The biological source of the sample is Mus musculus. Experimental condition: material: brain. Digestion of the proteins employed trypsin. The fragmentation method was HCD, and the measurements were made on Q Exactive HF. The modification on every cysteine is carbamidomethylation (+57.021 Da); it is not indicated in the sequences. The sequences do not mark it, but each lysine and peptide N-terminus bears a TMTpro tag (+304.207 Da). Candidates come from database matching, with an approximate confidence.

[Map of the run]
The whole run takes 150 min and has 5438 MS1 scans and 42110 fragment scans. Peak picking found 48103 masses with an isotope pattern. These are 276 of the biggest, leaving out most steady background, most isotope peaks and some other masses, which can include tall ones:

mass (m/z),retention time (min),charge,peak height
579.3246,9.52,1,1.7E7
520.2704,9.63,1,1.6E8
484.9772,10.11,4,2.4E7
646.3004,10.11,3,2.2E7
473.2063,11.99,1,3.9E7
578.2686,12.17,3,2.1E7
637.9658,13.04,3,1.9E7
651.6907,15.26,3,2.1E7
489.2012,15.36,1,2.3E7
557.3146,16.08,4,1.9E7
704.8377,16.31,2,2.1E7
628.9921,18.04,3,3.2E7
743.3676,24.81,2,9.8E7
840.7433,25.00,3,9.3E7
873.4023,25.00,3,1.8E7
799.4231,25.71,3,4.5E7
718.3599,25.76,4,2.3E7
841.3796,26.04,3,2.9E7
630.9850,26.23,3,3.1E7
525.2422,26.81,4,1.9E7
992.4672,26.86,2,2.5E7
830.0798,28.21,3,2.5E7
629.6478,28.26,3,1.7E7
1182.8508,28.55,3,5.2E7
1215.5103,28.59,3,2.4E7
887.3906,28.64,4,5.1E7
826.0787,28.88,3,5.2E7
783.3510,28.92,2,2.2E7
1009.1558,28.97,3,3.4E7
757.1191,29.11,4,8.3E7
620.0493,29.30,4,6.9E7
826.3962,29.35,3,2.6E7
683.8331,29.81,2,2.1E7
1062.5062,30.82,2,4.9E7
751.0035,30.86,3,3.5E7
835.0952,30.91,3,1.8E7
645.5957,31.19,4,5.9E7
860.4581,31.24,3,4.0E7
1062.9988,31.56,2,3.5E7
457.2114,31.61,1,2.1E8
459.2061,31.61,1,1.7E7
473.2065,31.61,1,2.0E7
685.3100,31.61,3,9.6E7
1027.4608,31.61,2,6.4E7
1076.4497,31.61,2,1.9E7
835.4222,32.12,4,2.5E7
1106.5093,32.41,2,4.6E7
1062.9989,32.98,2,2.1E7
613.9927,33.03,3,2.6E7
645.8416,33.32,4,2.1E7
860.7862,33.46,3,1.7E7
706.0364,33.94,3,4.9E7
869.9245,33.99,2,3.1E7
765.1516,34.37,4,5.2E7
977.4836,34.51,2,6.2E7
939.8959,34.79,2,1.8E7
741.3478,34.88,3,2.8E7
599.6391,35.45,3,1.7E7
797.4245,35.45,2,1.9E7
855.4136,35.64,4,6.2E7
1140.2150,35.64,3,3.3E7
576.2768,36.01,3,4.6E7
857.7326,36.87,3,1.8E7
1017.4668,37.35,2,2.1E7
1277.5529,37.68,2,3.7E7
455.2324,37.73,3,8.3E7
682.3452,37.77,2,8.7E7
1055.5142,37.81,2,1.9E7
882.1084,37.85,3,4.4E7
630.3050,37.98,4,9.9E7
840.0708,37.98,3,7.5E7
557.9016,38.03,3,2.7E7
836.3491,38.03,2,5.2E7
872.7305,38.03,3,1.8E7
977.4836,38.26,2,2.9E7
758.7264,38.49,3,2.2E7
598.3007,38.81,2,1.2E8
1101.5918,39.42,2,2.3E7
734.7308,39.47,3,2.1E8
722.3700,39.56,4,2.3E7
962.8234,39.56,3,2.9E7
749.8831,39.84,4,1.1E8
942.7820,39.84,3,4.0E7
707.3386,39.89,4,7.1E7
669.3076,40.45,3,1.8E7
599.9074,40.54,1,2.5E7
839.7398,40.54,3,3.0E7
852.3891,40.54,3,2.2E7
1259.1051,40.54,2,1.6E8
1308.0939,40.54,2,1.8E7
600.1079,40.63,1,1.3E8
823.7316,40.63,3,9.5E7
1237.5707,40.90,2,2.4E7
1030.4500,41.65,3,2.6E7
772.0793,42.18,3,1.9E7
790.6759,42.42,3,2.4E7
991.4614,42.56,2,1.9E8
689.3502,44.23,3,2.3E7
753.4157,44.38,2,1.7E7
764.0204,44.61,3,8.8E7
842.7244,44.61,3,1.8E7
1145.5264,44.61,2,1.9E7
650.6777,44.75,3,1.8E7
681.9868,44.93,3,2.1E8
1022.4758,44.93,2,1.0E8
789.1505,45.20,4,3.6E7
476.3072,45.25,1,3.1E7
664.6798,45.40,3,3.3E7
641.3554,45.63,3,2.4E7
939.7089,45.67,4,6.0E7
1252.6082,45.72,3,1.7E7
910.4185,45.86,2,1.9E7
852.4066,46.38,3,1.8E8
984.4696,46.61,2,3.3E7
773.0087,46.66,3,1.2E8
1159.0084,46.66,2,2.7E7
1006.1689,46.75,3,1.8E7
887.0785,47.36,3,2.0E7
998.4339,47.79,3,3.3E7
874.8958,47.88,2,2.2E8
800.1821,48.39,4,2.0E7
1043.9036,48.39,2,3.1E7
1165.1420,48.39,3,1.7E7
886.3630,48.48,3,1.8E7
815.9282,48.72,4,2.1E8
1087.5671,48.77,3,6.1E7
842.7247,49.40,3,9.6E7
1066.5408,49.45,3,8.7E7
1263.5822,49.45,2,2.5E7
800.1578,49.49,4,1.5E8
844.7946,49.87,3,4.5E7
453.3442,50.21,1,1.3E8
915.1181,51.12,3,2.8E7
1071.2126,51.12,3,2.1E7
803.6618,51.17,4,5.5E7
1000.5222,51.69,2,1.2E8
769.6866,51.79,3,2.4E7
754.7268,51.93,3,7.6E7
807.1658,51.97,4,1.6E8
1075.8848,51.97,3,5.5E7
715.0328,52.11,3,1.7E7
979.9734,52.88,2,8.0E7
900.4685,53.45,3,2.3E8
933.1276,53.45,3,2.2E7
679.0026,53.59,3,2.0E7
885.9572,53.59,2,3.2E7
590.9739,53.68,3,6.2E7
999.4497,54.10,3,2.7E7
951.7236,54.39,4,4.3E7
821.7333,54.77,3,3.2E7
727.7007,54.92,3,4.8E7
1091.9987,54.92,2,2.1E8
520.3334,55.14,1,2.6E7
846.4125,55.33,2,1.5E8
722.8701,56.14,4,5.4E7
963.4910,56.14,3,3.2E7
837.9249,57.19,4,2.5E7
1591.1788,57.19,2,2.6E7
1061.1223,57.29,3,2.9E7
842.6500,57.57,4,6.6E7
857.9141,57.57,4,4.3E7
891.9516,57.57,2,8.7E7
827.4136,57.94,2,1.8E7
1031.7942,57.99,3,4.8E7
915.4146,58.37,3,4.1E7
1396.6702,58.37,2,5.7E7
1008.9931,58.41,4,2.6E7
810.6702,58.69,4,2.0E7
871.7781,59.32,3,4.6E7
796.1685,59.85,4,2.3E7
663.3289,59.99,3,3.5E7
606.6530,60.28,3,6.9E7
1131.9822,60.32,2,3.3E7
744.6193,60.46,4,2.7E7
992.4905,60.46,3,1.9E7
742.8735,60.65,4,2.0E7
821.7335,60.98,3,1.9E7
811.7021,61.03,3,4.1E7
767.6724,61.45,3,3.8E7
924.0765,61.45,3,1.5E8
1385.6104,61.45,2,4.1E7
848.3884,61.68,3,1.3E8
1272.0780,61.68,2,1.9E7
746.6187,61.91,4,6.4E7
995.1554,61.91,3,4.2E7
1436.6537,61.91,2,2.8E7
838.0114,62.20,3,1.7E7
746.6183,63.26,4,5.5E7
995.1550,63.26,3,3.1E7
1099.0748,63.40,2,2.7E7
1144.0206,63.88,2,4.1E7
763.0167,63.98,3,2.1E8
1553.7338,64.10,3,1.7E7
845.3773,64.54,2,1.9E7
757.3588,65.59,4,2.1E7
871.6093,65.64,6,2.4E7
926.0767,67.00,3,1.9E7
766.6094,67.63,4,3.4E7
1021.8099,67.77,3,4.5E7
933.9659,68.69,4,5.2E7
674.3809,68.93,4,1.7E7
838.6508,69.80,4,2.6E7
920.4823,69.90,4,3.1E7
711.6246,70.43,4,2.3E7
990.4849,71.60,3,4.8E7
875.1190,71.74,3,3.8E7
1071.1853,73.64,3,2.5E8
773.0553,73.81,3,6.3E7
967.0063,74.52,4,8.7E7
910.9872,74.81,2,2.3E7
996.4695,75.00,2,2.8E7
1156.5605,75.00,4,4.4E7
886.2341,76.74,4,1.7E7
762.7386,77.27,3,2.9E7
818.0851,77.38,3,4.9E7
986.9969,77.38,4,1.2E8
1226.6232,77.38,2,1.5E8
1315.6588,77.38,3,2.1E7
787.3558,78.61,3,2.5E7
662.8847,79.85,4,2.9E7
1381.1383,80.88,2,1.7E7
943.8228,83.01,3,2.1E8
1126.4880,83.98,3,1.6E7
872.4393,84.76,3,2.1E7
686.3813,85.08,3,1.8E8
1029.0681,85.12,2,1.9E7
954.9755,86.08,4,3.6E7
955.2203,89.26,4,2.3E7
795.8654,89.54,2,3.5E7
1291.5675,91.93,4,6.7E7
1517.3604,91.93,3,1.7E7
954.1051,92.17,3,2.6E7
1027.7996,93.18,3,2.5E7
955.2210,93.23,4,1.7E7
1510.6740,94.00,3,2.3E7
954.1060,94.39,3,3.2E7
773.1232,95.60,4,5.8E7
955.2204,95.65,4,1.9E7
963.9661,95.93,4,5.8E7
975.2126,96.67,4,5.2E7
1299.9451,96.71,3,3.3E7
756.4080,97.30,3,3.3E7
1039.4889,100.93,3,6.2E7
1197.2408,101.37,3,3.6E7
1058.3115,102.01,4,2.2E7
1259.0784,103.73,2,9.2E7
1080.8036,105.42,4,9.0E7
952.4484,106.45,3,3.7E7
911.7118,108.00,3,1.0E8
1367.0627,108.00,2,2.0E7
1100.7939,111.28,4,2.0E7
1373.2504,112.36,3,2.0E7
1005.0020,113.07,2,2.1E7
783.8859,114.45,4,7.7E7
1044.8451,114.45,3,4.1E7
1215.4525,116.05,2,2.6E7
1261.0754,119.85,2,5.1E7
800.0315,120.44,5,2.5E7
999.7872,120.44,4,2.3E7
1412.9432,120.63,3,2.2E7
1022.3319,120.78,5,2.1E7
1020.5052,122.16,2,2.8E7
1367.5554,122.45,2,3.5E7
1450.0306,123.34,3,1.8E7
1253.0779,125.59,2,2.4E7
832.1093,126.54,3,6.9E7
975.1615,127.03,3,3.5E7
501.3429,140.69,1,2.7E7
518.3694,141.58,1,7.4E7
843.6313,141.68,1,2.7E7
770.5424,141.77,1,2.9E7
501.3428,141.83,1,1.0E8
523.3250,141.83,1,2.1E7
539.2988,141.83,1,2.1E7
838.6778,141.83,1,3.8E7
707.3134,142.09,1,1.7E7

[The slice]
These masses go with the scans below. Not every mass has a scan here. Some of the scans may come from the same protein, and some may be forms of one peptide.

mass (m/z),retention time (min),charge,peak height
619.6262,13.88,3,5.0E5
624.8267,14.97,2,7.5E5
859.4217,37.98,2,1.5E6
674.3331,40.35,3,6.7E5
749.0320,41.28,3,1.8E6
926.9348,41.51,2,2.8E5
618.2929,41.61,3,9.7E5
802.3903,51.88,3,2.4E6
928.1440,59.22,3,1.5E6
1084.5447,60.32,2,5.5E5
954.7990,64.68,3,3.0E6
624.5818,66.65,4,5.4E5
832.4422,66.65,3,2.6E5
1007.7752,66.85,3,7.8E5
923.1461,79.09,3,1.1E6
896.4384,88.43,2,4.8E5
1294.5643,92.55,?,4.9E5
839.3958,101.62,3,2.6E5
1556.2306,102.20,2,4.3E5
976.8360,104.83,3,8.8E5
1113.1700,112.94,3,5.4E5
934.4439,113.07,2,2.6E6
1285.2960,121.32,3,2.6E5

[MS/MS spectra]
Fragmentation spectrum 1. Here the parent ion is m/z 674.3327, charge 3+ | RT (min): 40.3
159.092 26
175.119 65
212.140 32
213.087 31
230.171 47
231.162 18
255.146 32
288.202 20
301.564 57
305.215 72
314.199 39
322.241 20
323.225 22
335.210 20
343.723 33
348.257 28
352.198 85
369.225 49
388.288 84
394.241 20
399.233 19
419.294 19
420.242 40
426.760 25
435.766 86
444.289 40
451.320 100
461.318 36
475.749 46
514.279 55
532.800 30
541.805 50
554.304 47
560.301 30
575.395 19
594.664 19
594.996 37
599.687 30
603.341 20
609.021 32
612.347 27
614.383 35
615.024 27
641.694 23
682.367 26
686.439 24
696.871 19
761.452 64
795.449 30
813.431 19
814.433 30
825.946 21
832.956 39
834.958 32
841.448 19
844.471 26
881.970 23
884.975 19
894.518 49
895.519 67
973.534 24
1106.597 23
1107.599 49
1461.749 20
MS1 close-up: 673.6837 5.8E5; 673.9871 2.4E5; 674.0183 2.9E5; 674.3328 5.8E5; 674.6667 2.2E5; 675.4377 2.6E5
Assignment: RRS[+79.9663]PS[+79.9663]PDFYK
Reliability: high, 90%
Peak identities: y1 451.320, intact tag 305.215, y3 761.452, b5-98^2+ 475.749, b1 461.318, y2 614.383, b3-98^2+ 343.723, b3-98 686.439, y5 973.534, b1^2+ 231.162

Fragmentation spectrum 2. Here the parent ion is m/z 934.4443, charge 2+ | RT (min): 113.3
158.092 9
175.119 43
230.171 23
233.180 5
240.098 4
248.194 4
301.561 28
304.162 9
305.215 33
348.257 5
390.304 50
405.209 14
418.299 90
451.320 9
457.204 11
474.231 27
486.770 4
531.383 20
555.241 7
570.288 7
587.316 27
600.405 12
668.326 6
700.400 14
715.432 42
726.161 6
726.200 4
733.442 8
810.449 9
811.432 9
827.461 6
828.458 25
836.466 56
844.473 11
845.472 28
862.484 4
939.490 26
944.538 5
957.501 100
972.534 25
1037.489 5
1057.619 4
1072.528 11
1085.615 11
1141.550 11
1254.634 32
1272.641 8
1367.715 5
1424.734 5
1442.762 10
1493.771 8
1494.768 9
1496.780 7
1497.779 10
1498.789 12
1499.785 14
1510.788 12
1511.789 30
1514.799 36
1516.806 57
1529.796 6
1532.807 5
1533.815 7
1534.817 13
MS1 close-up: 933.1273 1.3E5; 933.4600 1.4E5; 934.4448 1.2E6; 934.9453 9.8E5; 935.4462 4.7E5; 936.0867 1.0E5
Assignment: ILS[+79.9663]DEQLLS[+79.9663]TER
Reliability: very high, 98%
Peak identities: y8-98 957.501, b1 418.299, a1 390.304, y1 175.119, b4-98 715.432, intact tag 305.215, y5-98 587.316, y4-98 474.231, b6-98 972.534, y7-98 828.458, b2 531.383, y3 405.209, y6-98 700.400, b3-98 600.405, b5-98 844.473, y9-98 1072.528, b7-98 1085.615, y1-17 158.092, y2 304.162

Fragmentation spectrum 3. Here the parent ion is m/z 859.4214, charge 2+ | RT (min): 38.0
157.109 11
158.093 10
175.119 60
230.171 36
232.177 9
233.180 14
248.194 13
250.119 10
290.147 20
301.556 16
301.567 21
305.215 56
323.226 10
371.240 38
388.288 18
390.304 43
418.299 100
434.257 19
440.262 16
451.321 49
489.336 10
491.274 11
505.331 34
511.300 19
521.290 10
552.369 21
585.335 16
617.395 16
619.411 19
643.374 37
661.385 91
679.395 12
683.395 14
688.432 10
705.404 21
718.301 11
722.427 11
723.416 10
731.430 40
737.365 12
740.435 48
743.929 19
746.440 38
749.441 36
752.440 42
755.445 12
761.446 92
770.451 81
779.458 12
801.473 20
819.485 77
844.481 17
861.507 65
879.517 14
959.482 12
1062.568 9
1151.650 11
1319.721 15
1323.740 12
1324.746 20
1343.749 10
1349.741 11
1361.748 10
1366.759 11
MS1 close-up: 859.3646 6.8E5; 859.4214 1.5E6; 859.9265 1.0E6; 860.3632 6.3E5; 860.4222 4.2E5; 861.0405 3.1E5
Assignment: LSSS[+79.9663]PPRAS[+79.9663]PVR
Reliability: high, 95%
Peak identities: b1 418.299, b4-98 661.385, y8-98 861.507, y1 175.119, intact tag 305.215, a1 390.304, y3 371.240, b2 505.331, y5-98 511.300, y4-98 440.262, y8 959.482, y1-18 157.109, y1-17 158.093

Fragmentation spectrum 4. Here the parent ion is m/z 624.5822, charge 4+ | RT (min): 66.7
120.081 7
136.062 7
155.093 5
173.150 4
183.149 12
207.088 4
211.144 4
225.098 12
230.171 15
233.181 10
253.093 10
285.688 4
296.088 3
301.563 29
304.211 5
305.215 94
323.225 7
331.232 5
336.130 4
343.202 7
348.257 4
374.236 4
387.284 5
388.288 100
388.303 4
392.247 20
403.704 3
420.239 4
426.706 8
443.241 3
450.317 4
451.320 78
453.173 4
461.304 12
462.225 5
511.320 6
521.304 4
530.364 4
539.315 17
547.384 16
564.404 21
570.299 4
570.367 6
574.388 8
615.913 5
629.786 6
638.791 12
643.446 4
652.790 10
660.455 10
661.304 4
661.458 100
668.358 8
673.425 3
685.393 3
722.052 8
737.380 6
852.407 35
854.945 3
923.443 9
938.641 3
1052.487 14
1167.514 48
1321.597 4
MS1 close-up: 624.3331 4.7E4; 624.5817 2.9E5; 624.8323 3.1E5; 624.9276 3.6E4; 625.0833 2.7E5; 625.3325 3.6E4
Assignment: SFES[+79.9663]DAEDHKPLK
Reliability: very high, 99%
Peak identities: y3 661.458, intact tag 305.215, y1 451.320, b8-98 1167.514, b5-98 852.407, y2 564.404, b1 392.247, b2 539.315, y4^2+ 547.384, b7-98 1052.487, DH-28 internal 225.098, PL-28 internal 183.149, DH internal 253.093, b9-98^2+ 652.790, b6-98 923.443, b3 668.358, immonium F 120.081, b4-98 737.380, a2 511.320, HK internal 570.367, y5^2+ 615.913, y3^2+ 331.232, PL internal 211.144, AEDH internal 453.173, y3-18 643.446, b2-18 521.304, KP internal 530.364, DHK internal 685.393, y6^2+ 673.425

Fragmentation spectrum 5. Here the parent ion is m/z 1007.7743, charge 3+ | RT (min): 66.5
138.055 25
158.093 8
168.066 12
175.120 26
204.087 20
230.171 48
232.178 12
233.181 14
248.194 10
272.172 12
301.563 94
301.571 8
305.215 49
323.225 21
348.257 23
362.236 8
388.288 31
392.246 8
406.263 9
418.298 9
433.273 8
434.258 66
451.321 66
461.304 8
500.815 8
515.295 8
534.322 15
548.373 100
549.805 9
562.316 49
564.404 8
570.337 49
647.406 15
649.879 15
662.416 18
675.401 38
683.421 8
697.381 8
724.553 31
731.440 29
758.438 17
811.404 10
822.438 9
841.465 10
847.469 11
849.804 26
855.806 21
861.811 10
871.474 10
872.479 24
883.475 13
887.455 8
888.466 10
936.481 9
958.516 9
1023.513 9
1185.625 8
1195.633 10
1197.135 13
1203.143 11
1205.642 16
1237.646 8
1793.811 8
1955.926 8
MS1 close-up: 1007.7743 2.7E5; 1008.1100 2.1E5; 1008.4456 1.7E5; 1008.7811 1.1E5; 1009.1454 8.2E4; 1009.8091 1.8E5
Assignment: EQLM[+15.9949]NSS[+79.9663]LGS[+79.9663]GTAS[+79.9663]LRS[+79.9663]NPK
Reliability: very low, 30%
Runners-up: EQLM[+15.9949]NSS[+79.9663]LGS[+79.9663]GT[+79.9663]ASLRS[+79.9663]NPK (very low, 25%); EQLM[+15.9949]NSS[+79.9663]LGSGT[+79.9663]AS[+79.9663]LRS[+79.9663]NPK (very low, 20%); EQLM[+15.9949]NSSLGS[+79.9663]GT[+79.9663]AS[+79.9663]LRS[+79.9663]NPK (very low, 5%); something else (very low, 20%)
Localization is not certain.
Peak identities, taking the likeliest candidate: y2 548.373, y1 451.321, b1 434.258, b2 562.316, intact tag 305.215, b3 675.401, y4-98 731.440, b5-64 872.479, y3 662.416, b4-64 758.438, a2 534.322, a3 647.406, y4-18 811.404, b4 822.438, a1 406.263, b5 936.481, y6^2+ 549.805, b6 1023.513, y6-98^2+ 500.815

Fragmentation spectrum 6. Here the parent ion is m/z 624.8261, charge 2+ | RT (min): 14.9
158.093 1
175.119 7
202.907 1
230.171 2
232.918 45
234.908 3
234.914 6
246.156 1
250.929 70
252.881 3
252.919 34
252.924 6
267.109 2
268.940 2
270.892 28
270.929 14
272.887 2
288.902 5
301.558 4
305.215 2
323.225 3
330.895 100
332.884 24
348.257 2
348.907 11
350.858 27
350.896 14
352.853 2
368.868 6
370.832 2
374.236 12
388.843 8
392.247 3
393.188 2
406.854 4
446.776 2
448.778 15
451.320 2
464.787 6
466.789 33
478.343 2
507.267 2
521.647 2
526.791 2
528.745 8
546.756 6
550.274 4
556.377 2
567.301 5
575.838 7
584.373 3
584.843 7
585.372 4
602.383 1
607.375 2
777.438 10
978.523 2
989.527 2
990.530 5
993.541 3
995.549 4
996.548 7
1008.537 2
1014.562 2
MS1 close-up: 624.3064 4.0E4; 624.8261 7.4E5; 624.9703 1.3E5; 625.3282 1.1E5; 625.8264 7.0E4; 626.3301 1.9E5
Assignment: S[+79.9663]PLPSHAR
Reliability: high, 90%
Peak identities: y7 777.438, y1 175.119, precursor-98^2+ 575.838, y5 567.301, y5-17 550.274, b3-98 584.373, intact tag 305.215, y2 246.156, y1-17 158.093

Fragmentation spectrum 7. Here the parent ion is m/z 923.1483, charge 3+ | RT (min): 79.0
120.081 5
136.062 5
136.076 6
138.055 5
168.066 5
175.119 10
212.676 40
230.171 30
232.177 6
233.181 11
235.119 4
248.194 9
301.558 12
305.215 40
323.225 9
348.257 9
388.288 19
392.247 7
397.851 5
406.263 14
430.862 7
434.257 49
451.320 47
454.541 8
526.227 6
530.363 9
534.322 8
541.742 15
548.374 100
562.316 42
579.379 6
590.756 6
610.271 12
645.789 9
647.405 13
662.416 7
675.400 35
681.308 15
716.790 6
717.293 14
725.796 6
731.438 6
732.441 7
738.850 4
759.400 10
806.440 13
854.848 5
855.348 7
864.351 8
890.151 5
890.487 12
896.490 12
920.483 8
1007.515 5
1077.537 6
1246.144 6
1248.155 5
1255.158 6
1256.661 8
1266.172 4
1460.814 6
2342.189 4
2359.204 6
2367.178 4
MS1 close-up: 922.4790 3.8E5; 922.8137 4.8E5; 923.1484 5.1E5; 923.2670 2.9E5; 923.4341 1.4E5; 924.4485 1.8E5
Assignment: EQLMNSSLGSGTASLRS[+79.9663]NPK picked at isotope +2
Reliability: moderate, 80%
Runners-up: EQLMNSSLGSGTAS[+79.9663]LRSNPK picked at isotope +2 (very low, 10%)
Localization is not certain.
Peak identities, taking the likeliest candidate: y2 548.374, b1 434.257, y1 451.320, b2 562.316, intact tag 305.215, b3 675.400, a1 406.263, a3 647.405, b4 806.440, y2-18 530.363, a2 534.322, y8 1256.661, b5 920.483, y4-98 M+1 732.441, y3 662.416, y12-98 1460.814, y4-98 731.438, b6 1007.515

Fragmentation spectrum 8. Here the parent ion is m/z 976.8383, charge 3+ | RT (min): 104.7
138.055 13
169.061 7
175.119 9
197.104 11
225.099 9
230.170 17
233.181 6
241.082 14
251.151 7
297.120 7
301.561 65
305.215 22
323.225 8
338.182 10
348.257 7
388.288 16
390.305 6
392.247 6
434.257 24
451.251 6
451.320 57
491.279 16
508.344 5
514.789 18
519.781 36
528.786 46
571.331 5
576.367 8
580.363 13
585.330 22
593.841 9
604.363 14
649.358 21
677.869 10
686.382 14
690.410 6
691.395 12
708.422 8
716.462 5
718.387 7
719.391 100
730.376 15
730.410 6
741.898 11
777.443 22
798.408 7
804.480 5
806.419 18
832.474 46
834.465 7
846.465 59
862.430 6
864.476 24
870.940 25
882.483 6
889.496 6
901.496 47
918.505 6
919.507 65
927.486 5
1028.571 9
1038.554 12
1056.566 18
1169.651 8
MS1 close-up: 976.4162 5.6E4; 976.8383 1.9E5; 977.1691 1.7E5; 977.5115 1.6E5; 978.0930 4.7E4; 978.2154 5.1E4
Assignment: EGLDISHLQGQEELLSS[+79.9663]QEK
Reliability: high, 90%
Runners-up: EGLDISHLQGQEELLS[+79.9663]SQEK (very low, 10%)
Localization is not certain.
Peak identities, taking the likeliest candidate: b4 719.391, b6 919.507, y1 451.320, b6-18 901.496, b5 832.474, b7^2+ 528.786, b7-18^2+ 519.781, b13^2+ 870.940, b1 434.257, y5-98 864.476, intact tag 305.215, b8^2+ 585.330, y4-98 777.443, b9^2+ 649.358, b7 1056.566, b12^2+ 806.419, b2 491.279, b3 604.363, y2 580.363, b7-18 1038.554, y3-17 691.395, b11^2+ 741.898, SH-28 internal 197.104, ISH internal 338.182, b10^2+ 677.869, SH internal 225.099, a7 1028.571, y3 708.422, a3 576.367, b8 1169.651, HL internal 251.151, y3-18 690.410, b13-17^2+ 862.430, b14^2+ 927.486, a5 804.480

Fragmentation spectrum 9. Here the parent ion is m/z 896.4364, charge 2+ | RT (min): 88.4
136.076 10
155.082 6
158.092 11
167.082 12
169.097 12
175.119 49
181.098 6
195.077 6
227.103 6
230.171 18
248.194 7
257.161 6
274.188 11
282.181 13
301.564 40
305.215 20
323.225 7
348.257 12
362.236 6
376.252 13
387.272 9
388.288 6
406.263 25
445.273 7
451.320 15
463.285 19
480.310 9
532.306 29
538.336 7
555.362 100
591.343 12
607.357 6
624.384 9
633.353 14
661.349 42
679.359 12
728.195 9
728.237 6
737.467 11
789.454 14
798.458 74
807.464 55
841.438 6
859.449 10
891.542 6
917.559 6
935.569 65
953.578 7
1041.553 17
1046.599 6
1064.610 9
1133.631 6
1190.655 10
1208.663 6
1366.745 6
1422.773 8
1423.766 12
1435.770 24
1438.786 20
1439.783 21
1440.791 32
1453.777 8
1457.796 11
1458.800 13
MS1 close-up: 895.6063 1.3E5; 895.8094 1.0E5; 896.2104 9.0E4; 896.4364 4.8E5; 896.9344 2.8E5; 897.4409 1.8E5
Assignment: TGS[+79.9663]EPTLS[+79.9663]PALVR
Reliability: very high, 98%
Peak identities: y5 555.362, y9-98 935.569, y1 175.119, b4-98 661.349, b3-98 532.306, b1 406.263, intact tag 305.215, b2 463.285, PAL internal 282.181, y2 274.188, y1-17 158.092, y7-98 737.467, b6-98 859.449, y3 387.272, y6-98 624.384, y10-98 1064.610, y5-17 538.336, b2-18 445.273, y2-17 257.161

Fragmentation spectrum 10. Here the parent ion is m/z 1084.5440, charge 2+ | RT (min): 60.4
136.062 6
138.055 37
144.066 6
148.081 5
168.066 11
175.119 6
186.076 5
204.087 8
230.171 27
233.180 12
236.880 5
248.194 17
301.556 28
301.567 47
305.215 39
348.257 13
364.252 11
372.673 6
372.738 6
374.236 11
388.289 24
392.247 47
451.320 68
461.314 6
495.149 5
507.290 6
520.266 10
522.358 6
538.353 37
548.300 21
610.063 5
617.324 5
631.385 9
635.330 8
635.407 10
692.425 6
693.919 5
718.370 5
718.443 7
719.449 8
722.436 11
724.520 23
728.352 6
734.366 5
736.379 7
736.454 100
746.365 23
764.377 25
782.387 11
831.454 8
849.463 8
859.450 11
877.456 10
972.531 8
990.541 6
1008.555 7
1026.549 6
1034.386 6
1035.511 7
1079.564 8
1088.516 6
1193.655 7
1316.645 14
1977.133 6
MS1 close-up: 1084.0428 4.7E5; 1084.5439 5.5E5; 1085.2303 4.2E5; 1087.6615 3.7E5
Assignment: SSS[+79.9663]SEILGGNDPTSK picked at isotope +1
Reliability: low, 50%
Runners-up: SSSS[+79.9663]EILGGNDPTSK picked at isotope +1 (very low, 30%); SS[+79.9663]SSEILGGNDPTSK picked at isotope +1 (very low, 10%)
Localization is not certain.
Peak identities, taking the likeliest candidate: y4 736.454, y1 451.320, b1 392.247, intact tag 305.215, y2 538.353, b5-98 764.377, b3-98 548.300, a1 364.252, b6-98 877.456, y8 1079.564, b4-98 635.330, y4-18 M+1 719.449, y4-18 718.443, b7-98 990.541, b7 1088.516

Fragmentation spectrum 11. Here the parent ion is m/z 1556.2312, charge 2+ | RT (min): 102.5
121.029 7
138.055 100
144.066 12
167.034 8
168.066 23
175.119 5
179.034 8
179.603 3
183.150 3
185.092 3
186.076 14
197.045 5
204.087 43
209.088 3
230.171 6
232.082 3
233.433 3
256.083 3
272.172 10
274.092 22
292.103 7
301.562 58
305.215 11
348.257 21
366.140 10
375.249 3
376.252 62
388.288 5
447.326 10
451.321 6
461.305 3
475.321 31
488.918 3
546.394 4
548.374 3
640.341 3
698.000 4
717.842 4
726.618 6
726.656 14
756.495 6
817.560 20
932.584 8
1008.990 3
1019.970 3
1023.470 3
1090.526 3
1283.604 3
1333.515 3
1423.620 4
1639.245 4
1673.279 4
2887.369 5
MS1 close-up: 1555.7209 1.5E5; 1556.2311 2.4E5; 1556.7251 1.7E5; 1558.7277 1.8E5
Assignment: AVPIAVADEGES[+79.9663]ES[+79.9663]EDDDLKPR picked at isotope +1
Reliability: high, 90%
Peak identities: b1 376.252, b2 475.321, a1 348.257, y4 817.560, intact tag 305.215, a2 447.326, y2 272.172, y5 932.584, b5 756.495, y1 175.119

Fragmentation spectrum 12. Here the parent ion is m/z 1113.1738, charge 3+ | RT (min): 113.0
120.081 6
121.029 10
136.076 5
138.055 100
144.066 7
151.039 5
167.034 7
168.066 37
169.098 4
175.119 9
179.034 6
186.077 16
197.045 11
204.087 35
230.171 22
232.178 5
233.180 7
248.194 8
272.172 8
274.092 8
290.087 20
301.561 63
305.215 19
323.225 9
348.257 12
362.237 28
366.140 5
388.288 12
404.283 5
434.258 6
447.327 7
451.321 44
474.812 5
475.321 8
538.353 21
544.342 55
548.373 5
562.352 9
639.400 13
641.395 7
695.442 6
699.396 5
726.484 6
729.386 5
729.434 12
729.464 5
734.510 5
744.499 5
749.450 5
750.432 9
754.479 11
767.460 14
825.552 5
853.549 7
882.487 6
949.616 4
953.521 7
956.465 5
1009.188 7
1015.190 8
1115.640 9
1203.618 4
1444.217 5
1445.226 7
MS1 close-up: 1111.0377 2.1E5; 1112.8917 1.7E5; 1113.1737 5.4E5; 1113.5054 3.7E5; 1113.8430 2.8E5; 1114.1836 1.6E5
Assignment: GIS[+79.9663]PIVFDRS[+79.9663]GSS[+79.9663]ASESYADQTSK
Reliability: very low, 20%
Runners-up: GIS[+79.9663]PIVFDRS[+79.9663]GS[+79.9663]SASESYADQTSK (very low, 15%); GIS[+79.9663]PIVFDRSGS[+79.9663]S[+79.9663]ASESYADQTSK (very low, 15%); GIS[+79.9663]PIVFDRS[+79.9663]GSSAS[+79.9663]ESYADQTSK (very low, 15%); something else (very low, 35%)
Localization is not certain.
Peak identities, taking the likeliest candidate: b3-98 544.342, y1 451.321, b1 362.237, y2 538.353, intact tag 305.215, y4 767.460, y3 639.400, b5-98 754.479, b8-98 1115.640, y4-17 750.432, b2 475.321, b4-98 641.395, y6 953.521, a2 447.327, b6-98 853.549, y5 882.487, immonium F 120.081, immonium Y 136.076, y4-18 749.450, y8 1203.618

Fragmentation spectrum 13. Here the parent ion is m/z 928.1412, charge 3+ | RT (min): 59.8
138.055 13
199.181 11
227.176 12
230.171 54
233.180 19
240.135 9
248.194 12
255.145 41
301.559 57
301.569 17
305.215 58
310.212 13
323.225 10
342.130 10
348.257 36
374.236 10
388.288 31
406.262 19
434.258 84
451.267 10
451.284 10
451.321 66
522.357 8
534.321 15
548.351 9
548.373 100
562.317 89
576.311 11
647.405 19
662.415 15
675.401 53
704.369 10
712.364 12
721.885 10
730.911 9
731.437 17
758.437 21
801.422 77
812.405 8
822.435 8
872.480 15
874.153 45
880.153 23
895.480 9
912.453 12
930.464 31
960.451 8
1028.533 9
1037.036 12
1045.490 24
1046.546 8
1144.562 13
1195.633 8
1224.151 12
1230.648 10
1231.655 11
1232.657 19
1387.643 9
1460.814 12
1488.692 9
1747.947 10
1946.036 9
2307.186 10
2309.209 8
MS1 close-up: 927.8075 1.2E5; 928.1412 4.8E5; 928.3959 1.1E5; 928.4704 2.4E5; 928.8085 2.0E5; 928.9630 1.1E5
Assignment: EQLM[+15.9949]NSSLGSGTASLRS[+79.9663]NPK picked at isotope +1
Reliability: moderate, 75%
Runners-up: EQLM[+15.9949]N[+0.9840]SSLGSGTASLRS[+79.9663]NPK (very low, 10%); EQLM[+15.9949]NSSLGSGTAS[+79.9663]LRSNPK picked at isotope +1 (very low, 5%)
Peak identities, taking the likeliest candidate: y2 548.373, b2 562.317, b1 434.258, y1 451.321, intact tag 305.215, b3 675.401, b4-64 758.437, a3 647.405, a1 406.262, y4-98 731.437, a2 534.321, y3 662.415, b5-64 872.480, y12-98 1460.814, y12-98^2+ 730.911, b4 822.435, b7-64 1046.546

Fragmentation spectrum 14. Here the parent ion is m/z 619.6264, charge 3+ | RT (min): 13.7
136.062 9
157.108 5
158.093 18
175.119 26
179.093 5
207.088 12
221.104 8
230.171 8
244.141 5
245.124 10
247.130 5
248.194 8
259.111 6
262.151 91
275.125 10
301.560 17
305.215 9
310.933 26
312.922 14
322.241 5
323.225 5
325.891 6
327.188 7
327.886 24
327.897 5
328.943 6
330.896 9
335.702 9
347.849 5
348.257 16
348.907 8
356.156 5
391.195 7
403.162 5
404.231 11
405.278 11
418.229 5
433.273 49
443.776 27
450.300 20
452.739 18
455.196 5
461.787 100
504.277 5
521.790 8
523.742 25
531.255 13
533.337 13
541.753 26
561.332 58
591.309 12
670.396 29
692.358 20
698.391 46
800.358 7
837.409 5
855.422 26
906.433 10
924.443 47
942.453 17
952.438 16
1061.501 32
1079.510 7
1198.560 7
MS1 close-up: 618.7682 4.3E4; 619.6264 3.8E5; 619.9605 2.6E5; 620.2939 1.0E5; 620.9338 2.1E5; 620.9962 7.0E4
Assignment: QQHHS[+79.9663]YTSLESR
Reliability: very high, 99%
Peak identities: y2 262.151, b2 561.332, b1 433.273, y8-98 924.443, b3 698.391, y9-98 1061.501, a3 670.396, y7 855.422, y1 175.119, y6 692.358, b5-98^2+ 452.739, y1-17 158.093, y9-98^2+ 531.255, a2 533.337, y5 591.309, a1 405.278, HH internal 275.125, y2-17 245.124, intact tag 305.215, y3 391.195, y10-98 1198.560, y4 504.277, y2-18 244.141, b4^2+ 418.229, HH-28 internal 247.130, y1-18 157.108, y7-18 837.409

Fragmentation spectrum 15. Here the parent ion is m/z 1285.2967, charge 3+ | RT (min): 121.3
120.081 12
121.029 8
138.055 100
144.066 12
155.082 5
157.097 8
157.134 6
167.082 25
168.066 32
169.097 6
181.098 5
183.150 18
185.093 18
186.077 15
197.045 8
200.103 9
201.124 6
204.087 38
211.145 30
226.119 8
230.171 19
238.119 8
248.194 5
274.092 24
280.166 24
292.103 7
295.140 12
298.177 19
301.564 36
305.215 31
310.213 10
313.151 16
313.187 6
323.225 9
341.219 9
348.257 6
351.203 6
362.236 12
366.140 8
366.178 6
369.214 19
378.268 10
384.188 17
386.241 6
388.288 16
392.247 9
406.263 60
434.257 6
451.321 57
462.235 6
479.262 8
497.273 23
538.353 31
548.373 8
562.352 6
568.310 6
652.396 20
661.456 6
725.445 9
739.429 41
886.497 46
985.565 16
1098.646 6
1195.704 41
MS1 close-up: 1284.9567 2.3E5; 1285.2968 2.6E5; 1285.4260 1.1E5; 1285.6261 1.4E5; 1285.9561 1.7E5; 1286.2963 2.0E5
Assignment: TPSS[+79.9663]M[+15.9949]ENDSSNLDPSQAPSLAQPLVFSNSK picked at isotope +1
Reliability: very low, 30%
Runners-up: TPS[+79.9663]SM[+15.9949]ENDSSNLDPSQAPSLAQPLVFSNSK picked at isotope +1 (very low, 20%); TPSSM[+15.9949]ENDS[+79.9663]SNLDPSQAPSLAQPLVFSNSK picked at isotope +1 (very low, 15%); TPSSM[+15.9949]ENDSS[+79.9663]NLDPSQAPSLAQPLVFSNSK picked at isotope +1 (very low, 10%); something else (very low, 25%)
Localization is not certain.
Peak identities, taking the likeliest candidate: b1 406.263, y1 451.321, y5 886.497, y4 739.429, y8 1195.704, intact tag 305.215, y2 538.353, PSL-18 internal 280.166, PSLAQ internal 497.273, y3 652.396, APSL internal 369.214, PSL internal 298.177, PSQA internal 384.188, y6 985.565, PSQ internal 313.151, PSQ-18 internal 295.140, immonium F 120.081, PLV internal 310.213, a1 378.268, a3 562.352, y7 1098.646, LAQ internal 313.187

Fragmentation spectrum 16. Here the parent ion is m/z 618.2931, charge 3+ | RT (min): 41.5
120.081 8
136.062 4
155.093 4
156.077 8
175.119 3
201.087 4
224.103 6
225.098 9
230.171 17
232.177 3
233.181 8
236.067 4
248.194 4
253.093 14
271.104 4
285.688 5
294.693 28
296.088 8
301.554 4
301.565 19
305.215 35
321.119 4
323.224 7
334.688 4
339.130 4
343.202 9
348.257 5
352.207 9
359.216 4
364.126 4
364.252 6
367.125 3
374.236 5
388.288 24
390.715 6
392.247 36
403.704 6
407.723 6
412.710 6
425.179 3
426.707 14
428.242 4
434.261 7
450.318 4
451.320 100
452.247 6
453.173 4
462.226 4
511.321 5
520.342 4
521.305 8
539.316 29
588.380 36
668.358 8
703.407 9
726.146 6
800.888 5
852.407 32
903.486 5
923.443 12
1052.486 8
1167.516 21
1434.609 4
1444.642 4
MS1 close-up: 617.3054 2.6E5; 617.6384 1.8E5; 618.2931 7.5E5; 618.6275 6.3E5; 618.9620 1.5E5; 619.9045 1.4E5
Against scan 4, the neutral mass is about 642.44 Da lighter. The peaks in common include that scan's b1, b2, b3 and y1. Shifted by that mass, divided by the ion's charge: scan 4's y5^2+ to 294.693 (y2^2+ here), y6^2+ to 352.207 (y3^2+ here).
Assignment: SFES[+79.9663]DAEDHK
Reliability: very high, 99%
Peak identities: y1 451.320, y2 588.380, b1 392.247, intact tag 305.215, b5-98 852.407, b2 539.316, y2^2+ 294.693, b8-98 1167.516, DH internal 253.093, b6-98 923.443, y3 703.407, y3^2+ 352.207, DH-28 internal 225.098, y3-18^2+ 343.202, b3 668.358, immonium F 120.081, b7-98 1052.486, b2-18 521.305, y4-18^2+ 407.723, a1 364.252, y5^2+ 452.247, a2 511.321, y5 903.486, AE internal 201.087, AEDH internal 453.173

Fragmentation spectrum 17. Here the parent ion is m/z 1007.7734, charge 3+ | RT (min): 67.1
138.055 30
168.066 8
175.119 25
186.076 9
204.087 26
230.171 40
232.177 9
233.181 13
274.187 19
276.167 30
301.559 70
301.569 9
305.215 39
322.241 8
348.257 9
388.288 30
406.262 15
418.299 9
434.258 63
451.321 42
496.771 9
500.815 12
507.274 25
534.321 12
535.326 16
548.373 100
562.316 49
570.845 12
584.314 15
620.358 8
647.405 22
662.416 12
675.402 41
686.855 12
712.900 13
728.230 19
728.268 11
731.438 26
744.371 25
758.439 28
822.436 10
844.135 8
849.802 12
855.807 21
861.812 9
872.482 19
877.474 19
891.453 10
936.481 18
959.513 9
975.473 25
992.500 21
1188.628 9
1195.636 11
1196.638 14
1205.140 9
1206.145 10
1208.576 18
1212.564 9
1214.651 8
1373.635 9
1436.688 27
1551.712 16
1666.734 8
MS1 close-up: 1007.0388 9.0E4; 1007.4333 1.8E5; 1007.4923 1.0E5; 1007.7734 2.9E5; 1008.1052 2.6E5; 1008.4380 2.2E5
Assignment: EQLM[+15.9949]NS[+79.9663]S[+79.9663]LGSGTAS[+79.9663]LRS[+79.9663]NPK
Reliability: very low, 25%
Runners-up: EQLM[+15.9949]NSS[+79.9663]LGS[+79.9663]GTAS[+79.9663]LRS[+79.9663]NPK (very low, 20%); EQLM[+15.9949]NS[+79.9663]SLGS[+79.9663]GTAS[+79.9663]LRS[+79.9663]NPK (very low, 20%); EQLM[+15.9949]NS[+79.9663]SLGSGT[+79.9663]AS[+79.9663]LRS[+79.9663]NPK (very low, 10%); something else (very low, 25%)
Localization is not certain.
Peak identities, taking the likeliest candidate: y2 548.373, b1 434.258, b2 562.316, y1 451.321, b3 675.402, intact tag 305.215, b4-64 758.439, y4-98 731.438, a3 647.405, b5-64 872.482, b5 936.481, y7-98^2+ 584.314, a1 406.262, y6-98^2+ 500.815, a2 534.321, y3 662.416, b4 822.436

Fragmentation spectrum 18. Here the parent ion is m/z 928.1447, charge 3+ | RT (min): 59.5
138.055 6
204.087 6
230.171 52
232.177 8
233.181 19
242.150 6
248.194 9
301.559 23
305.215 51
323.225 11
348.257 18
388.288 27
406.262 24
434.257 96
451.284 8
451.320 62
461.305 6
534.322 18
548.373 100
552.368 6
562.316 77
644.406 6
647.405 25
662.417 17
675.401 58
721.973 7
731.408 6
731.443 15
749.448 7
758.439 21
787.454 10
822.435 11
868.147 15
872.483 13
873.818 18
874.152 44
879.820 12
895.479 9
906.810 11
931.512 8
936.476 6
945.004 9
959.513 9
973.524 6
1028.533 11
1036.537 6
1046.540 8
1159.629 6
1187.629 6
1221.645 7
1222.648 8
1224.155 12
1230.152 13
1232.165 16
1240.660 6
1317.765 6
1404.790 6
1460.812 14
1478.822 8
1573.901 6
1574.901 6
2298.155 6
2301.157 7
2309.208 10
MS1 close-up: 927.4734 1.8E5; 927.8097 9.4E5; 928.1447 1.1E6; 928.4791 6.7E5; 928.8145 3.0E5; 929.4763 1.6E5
Assignment: EQLM[+15.9949]NSSLGSGTAS[+79.9663]LRSNPK picked at isotope +1
Reliability: very low, 25%
Runners-up: EQLM[+15.9949]NSSLGS[+79.9663]GTASLRSNPK picked at isotope +1 (very low, 15%); EQLM[+15.9949]NS[+79.9663]SLGSGTASLRSNPK picked at isotope +1 (very low, 15%); EQLM[+15.9949]NSSLGSGT[+79.9663]ASLRSNPK picked at isotope +1 (very low, 15%); something else (very low, 30%)
Localization is not certain.
Peak identities, taking the likeliest candidate: y2 548.373, b1 434.257, b2 562.316, y1 451.320, b3 675.401, intact tag 305.215, a3 647.405, a1 406.262, b4-64 758.439, a2 534.322, y3 662.417, y4-18 731.443, y12-98 1460.812, b5-64 872.483, b4 822.435, y13-98^2+ 787.454, b6-64 959.513, y16-98^2+ 931.512, b7-64 1046.540, y4 749.448, y3-18 644.406, b8-64 1159.629, y13-98 M+1 1574.901, b5 936.476, QL internal 242.150, y13-98 1573.901

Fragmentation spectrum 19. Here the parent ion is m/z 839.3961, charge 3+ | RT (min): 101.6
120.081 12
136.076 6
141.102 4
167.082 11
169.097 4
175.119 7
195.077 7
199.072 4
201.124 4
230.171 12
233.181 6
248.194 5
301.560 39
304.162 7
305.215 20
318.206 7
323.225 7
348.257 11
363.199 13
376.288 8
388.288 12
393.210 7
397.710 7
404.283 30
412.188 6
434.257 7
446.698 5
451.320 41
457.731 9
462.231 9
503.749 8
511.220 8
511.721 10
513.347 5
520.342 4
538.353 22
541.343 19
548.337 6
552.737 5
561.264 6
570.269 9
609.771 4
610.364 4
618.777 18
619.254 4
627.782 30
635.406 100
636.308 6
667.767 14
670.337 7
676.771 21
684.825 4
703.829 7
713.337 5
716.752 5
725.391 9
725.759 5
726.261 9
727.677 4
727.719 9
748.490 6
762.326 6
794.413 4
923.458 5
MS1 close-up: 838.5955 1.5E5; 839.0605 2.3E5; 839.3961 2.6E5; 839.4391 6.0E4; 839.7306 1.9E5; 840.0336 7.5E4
Assignment: VHS[+79.9663]DS[+79.9663]ETDDIGFIPSK picked at isotope +1
Reliability: very high, 98%
Peak identities: y3 635.406, y1 451.320, b1 404.283, y2 538.353, b9-98^2+ 676.771, intact tag 305.215, b2 541.343, b4-98^2+ 363.199, immonium F 120.081, b6-98^2+ M+1 511.721, b9^2+ M+1 726.261, b4-98 725.391, b6-98^2+ 511.220, a1 376.288, y3^2+ 318.206, b4^2+ 412.188, y4 748.490, b9^2+ 725.759, a2 513.347, b5-98^2+ 446.698, b9-18^2+ 716.752, b3-98 610.364, b8-98^2+ 619.254, y2-18 520.342

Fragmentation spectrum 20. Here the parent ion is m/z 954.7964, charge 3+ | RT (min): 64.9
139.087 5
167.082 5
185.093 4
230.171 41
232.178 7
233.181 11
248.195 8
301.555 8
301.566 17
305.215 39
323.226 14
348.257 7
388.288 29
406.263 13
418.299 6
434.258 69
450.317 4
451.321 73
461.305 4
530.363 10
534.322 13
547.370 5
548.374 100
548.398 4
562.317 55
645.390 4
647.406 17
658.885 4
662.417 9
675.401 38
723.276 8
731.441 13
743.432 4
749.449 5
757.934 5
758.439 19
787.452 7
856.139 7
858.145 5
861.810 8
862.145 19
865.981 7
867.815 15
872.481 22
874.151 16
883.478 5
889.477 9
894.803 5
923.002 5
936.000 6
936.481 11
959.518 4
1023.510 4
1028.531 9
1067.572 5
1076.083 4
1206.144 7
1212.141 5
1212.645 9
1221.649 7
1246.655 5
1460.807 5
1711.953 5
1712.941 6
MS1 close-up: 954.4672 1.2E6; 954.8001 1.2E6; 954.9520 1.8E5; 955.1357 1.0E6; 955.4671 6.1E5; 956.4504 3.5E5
Assignment: EQLM[+15.9949]NSS[+79.9663]LGSGTAS[+79.9663]LRSNPK picked at isotope +1
Reliability: very low, 35%
Runners-up: EQLM[+15.9949]NSS[+79.9663]LGSGT[+79.9663]ASLRSNPK picked at isotope +1 (very low, 35%); EQLM[+15.9949]NSS[+79.9663]LGSGTASLRS[+79.9663]NPK picked at isotope +1 (very low, 10%); EQLM[+15.9949]NSS[+79.9663]LGS[+79.9663]GTASLRSNPK picked at isotope +1 (very low, 5%)
Localization is not certain.
Peak identities, taking the likeliest candidate: y2 548.374, y1 451.321, b1 434.258, b2 562.317, intact tag 305.215, b3 675.401, b5-64 872.481, b4-64 758.439, a3 647.406, y4-18 731.441, a1 406.263, a2 534.322, b5 936.481, y2-18 530.363, y3 662.417, y13-98^2+ 787.452, y12-98 1460.807, y4 749.449, y10-98^2+ 658.885, y3-17 645.390, b6-64 959.518, b6 1023.510

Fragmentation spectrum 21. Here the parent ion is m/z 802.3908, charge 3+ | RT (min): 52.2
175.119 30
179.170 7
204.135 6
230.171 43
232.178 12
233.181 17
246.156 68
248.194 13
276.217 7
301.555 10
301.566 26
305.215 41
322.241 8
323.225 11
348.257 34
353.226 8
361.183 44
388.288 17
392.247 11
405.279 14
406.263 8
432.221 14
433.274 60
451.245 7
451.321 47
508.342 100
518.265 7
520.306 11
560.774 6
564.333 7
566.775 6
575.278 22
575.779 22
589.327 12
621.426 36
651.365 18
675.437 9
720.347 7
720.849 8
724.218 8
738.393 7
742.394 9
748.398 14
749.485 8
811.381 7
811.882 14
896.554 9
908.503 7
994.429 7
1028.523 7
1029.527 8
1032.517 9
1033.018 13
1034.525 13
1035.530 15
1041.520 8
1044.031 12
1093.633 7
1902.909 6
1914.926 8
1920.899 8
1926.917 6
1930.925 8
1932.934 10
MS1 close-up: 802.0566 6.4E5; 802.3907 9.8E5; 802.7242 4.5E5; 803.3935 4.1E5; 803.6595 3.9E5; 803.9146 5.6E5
Assignment: QSS[+79.9663]SSRDDNM[+15.9949]FQIGK picked at isotope +1
Reliability: moderate, 65%
Runners-up: QSSSS[+79.9663]RDDNM[+15.9949]FQIGK picked at isotope +1 (very low, 15%); QSSS[+79.9663]SRDDNM[+15.9949]FQIGK picked at isotope +1 (very low, 15%)
Localization is not certain.
Peak identities, taking the likeliest candidate: y2 508.342, b1 433.274, y1 451.321, intact tag 305.215, y3 621.426, b8-98^2+ M+1 575.779, b8-98^2+ 575.278, b7-98 M+1 1035.530, a1 405.279, b7-98 1034.525, b3-98 589.327, b2 520.306, y5 896.554, y4 749.485, y7-64 1093.633

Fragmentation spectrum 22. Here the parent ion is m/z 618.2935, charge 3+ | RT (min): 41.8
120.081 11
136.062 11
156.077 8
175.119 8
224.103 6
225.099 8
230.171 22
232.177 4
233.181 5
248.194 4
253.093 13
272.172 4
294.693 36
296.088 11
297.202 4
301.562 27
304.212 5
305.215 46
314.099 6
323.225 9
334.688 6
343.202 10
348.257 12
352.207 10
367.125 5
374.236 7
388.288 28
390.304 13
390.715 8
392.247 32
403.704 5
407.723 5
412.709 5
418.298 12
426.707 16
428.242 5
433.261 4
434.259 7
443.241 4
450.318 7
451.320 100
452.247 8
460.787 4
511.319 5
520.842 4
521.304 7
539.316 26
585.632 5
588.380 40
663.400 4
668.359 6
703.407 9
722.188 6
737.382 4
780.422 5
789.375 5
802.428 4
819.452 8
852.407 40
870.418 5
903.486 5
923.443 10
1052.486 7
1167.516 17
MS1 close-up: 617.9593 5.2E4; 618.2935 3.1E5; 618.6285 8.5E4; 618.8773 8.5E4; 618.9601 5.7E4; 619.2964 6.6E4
Same precursor as scan 16 and at about the same time. Recurring here: scan 16's b3, y1, y2, y2^2+, y3, y3^2+, y5 and y5^2+.
Assignment: SFES[+79.9663]DAEDHK
Reliability: very high, 99%
Peak identities: y1 451.320, intact tag 305.215, y2 588.380, b5-98 852.407, y2^2+ 294.693, b1 392.247, b2 539.316, b8-98 1167.516, DH internal 253.093, immonium F 120.081, b6-98 923.443, y3-18^2+ 343.202, y3^2+ 352.207, y3 703.407, y5^2+ 452.247, DH-28 internal 225.099, b2-18 521.304, b7-98 1052.486, b3 668.359, y5 903.486, a2 511.319, y4-18^2+ 407.723, precursor-98^3+ 585.632, b4-98 737.382, y5-18^2+ 443.241

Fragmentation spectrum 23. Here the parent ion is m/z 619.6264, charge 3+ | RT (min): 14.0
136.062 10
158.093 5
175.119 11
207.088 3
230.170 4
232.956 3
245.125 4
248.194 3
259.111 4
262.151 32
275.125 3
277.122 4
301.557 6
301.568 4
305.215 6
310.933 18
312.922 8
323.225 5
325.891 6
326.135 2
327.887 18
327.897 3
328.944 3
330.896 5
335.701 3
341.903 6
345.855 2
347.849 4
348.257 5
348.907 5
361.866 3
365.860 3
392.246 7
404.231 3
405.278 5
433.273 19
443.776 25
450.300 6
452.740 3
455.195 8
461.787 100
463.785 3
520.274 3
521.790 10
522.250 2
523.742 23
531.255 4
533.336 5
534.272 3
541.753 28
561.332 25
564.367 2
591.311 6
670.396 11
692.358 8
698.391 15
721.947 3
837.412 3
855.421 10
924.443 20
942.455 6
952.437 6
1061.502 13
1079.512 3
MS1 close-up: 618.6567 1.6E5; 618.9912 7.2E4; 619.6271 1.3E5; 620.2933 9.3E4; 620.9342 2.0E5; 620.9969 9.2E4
Same precursor as scan 14 and at about the same time. Shared peaks include scan 14's b1, b2, b3, y1, y2, y5, y6 and y7.
Assignment: QQHHS[+79.9663]YTSLESR
Reliability: very high, 99%
Peak identities: y2 262.151, b2 561.332, y8-98 924.443, b1 433.273, b3 698.391, y9-98 1061.502, a3 670.396, y1 175.119, y7 855.421, y6 692.358, intact tag 305.215, y5 591.311, y1-17 158.093, a2 533.336, a1 405.278, y2-17 245.125, y9-98^2+ 531.255, b5-98^2+ 452.740, y7-18 837.412, b6-98^2+ 534.272

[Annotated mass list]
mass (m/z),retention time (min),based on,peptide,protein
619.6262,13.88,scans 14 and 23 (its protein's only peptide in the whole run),QQHHS[+79.9663]YTSLESR,Lin7b (rests on one peptide)
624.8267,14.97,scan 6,S[+79.9663]PLPSHAR,Mbp
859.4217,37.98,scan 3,LSSS[+79.9663]PPRAS[+79.9663]PVR,Usp20
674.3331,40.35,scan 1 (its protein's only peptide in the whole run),RRS[+79.9663]PS[+79.9663]PDFYK,Zrsr2 (rests on one peptide)
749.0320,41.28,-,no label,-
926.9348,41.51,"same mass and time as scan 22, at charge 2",SFES[+79.9663]DAEDHK,Nrcam
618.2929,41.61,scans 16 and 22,SFES[+79.9663]DAEDHK,Nrcam
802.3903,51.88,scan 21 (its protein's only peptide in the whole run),QSS[+79.9663]SSRDDNM[+15.9949]FQIGK picked at isotope +1 (site uncertain),Sub1 (rests on one peptide)
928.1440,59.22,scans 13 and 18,EQLM[+15.9949]NSSLGSGTASLRS[+79.9663]NPK picked at isotope +1 (modification uncertain),Dlg4
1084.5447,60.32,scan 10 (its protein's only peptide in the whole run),SSS[+79.9663]SEILGGNDPTSK picked at isotope +1 (site uncertain),Rpgr (rests on one peptide)
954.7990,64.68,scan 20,EQLM[+15.9949]NSS[+79.9663]LGSGTAS[+79.9663]LRSNPK picked at isotope +1 (site uncertain),Dlg4
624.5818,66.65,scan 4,SFES[+79.9663]DAEDHKPLK,Nrcam
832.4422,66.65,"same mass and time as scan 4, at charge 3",SFES[+79.9663]DAEDHKPLK,Nrcam
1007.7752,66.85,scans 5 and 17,EQLM[+15.9949]NSS[+79.9663]LGS[+79.9663]GTAS[+79.9663]LRS[+79.9663]NPK (site uncertain),Dlg4
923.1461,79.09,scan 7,EQLMNSSLGSGTASLRS[+79.9663]NPK picked at isotope +2 (site uncertain),Dlg4
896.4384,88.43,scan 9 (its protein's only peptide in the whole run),TGS[+79.9663]EPTLS[+79.9663]PALVR,Bcar3 (rests on one peptide)
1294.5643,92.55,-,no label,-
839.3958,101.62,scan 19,VHS[+79.9663]DS[+79.9663]ETDDIGFIPSK picked at isotope +1,Dlg4
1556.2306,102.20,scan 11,AVPIAVADEGES[+79.9663]ES[+79.9663]EDDDLKPR picked at isotope +1,Usp20
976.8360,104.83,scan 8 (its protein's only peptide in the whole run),EGLDISHLQGQEELLSS[+79.9663]QEK (site uncertain),Slc12a2 (rests on one peptide)
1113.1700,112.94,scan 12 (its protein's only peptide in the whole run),GIS[+79.9663]PIVFDRS[+79.9663]GSS[+79.9663]ASESYADQTSK (only a guess),"Ythdc1 (or a close relative), if the peptide is right (rests on one peptide)"
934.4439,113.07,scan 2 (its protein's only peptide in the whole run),ILS[+79.9663]DEQLLS[+79.9663]TER,Shisa6 (rests on one peptide)
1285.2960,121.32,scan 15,TPSS[+79.9663]M[+15.9949]ENDSSNLDPSQAPSLAQPLVFSNSK picked at isotope +1 (only a guess),"Ubap2l, if the peptide is right"

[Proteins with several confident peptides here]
- Scans 3 and 11: 2 peptides of Ubiquitin carboxyl-terminal hydrolase 20 (Usp20, Q8C6M1). These scans cover residues 121-142 and 407-418 of its 916 residues.
- Scans 4, 16 and 22: 2 peptides of Isoform 3 of Neuronal cell adhesion molecule (Nrcam, Q810U4-3). These scans cover residues 1179-1191 of its 1260 residues.
- Scans 5, 7, 13, 19 and 20: 2 peptides of Disks large homolog 4 (Dlg4, Q62108). These scans cover residues 409-428 and 476-491 of its 724 residues. Scans 17 and 18 may belong here too.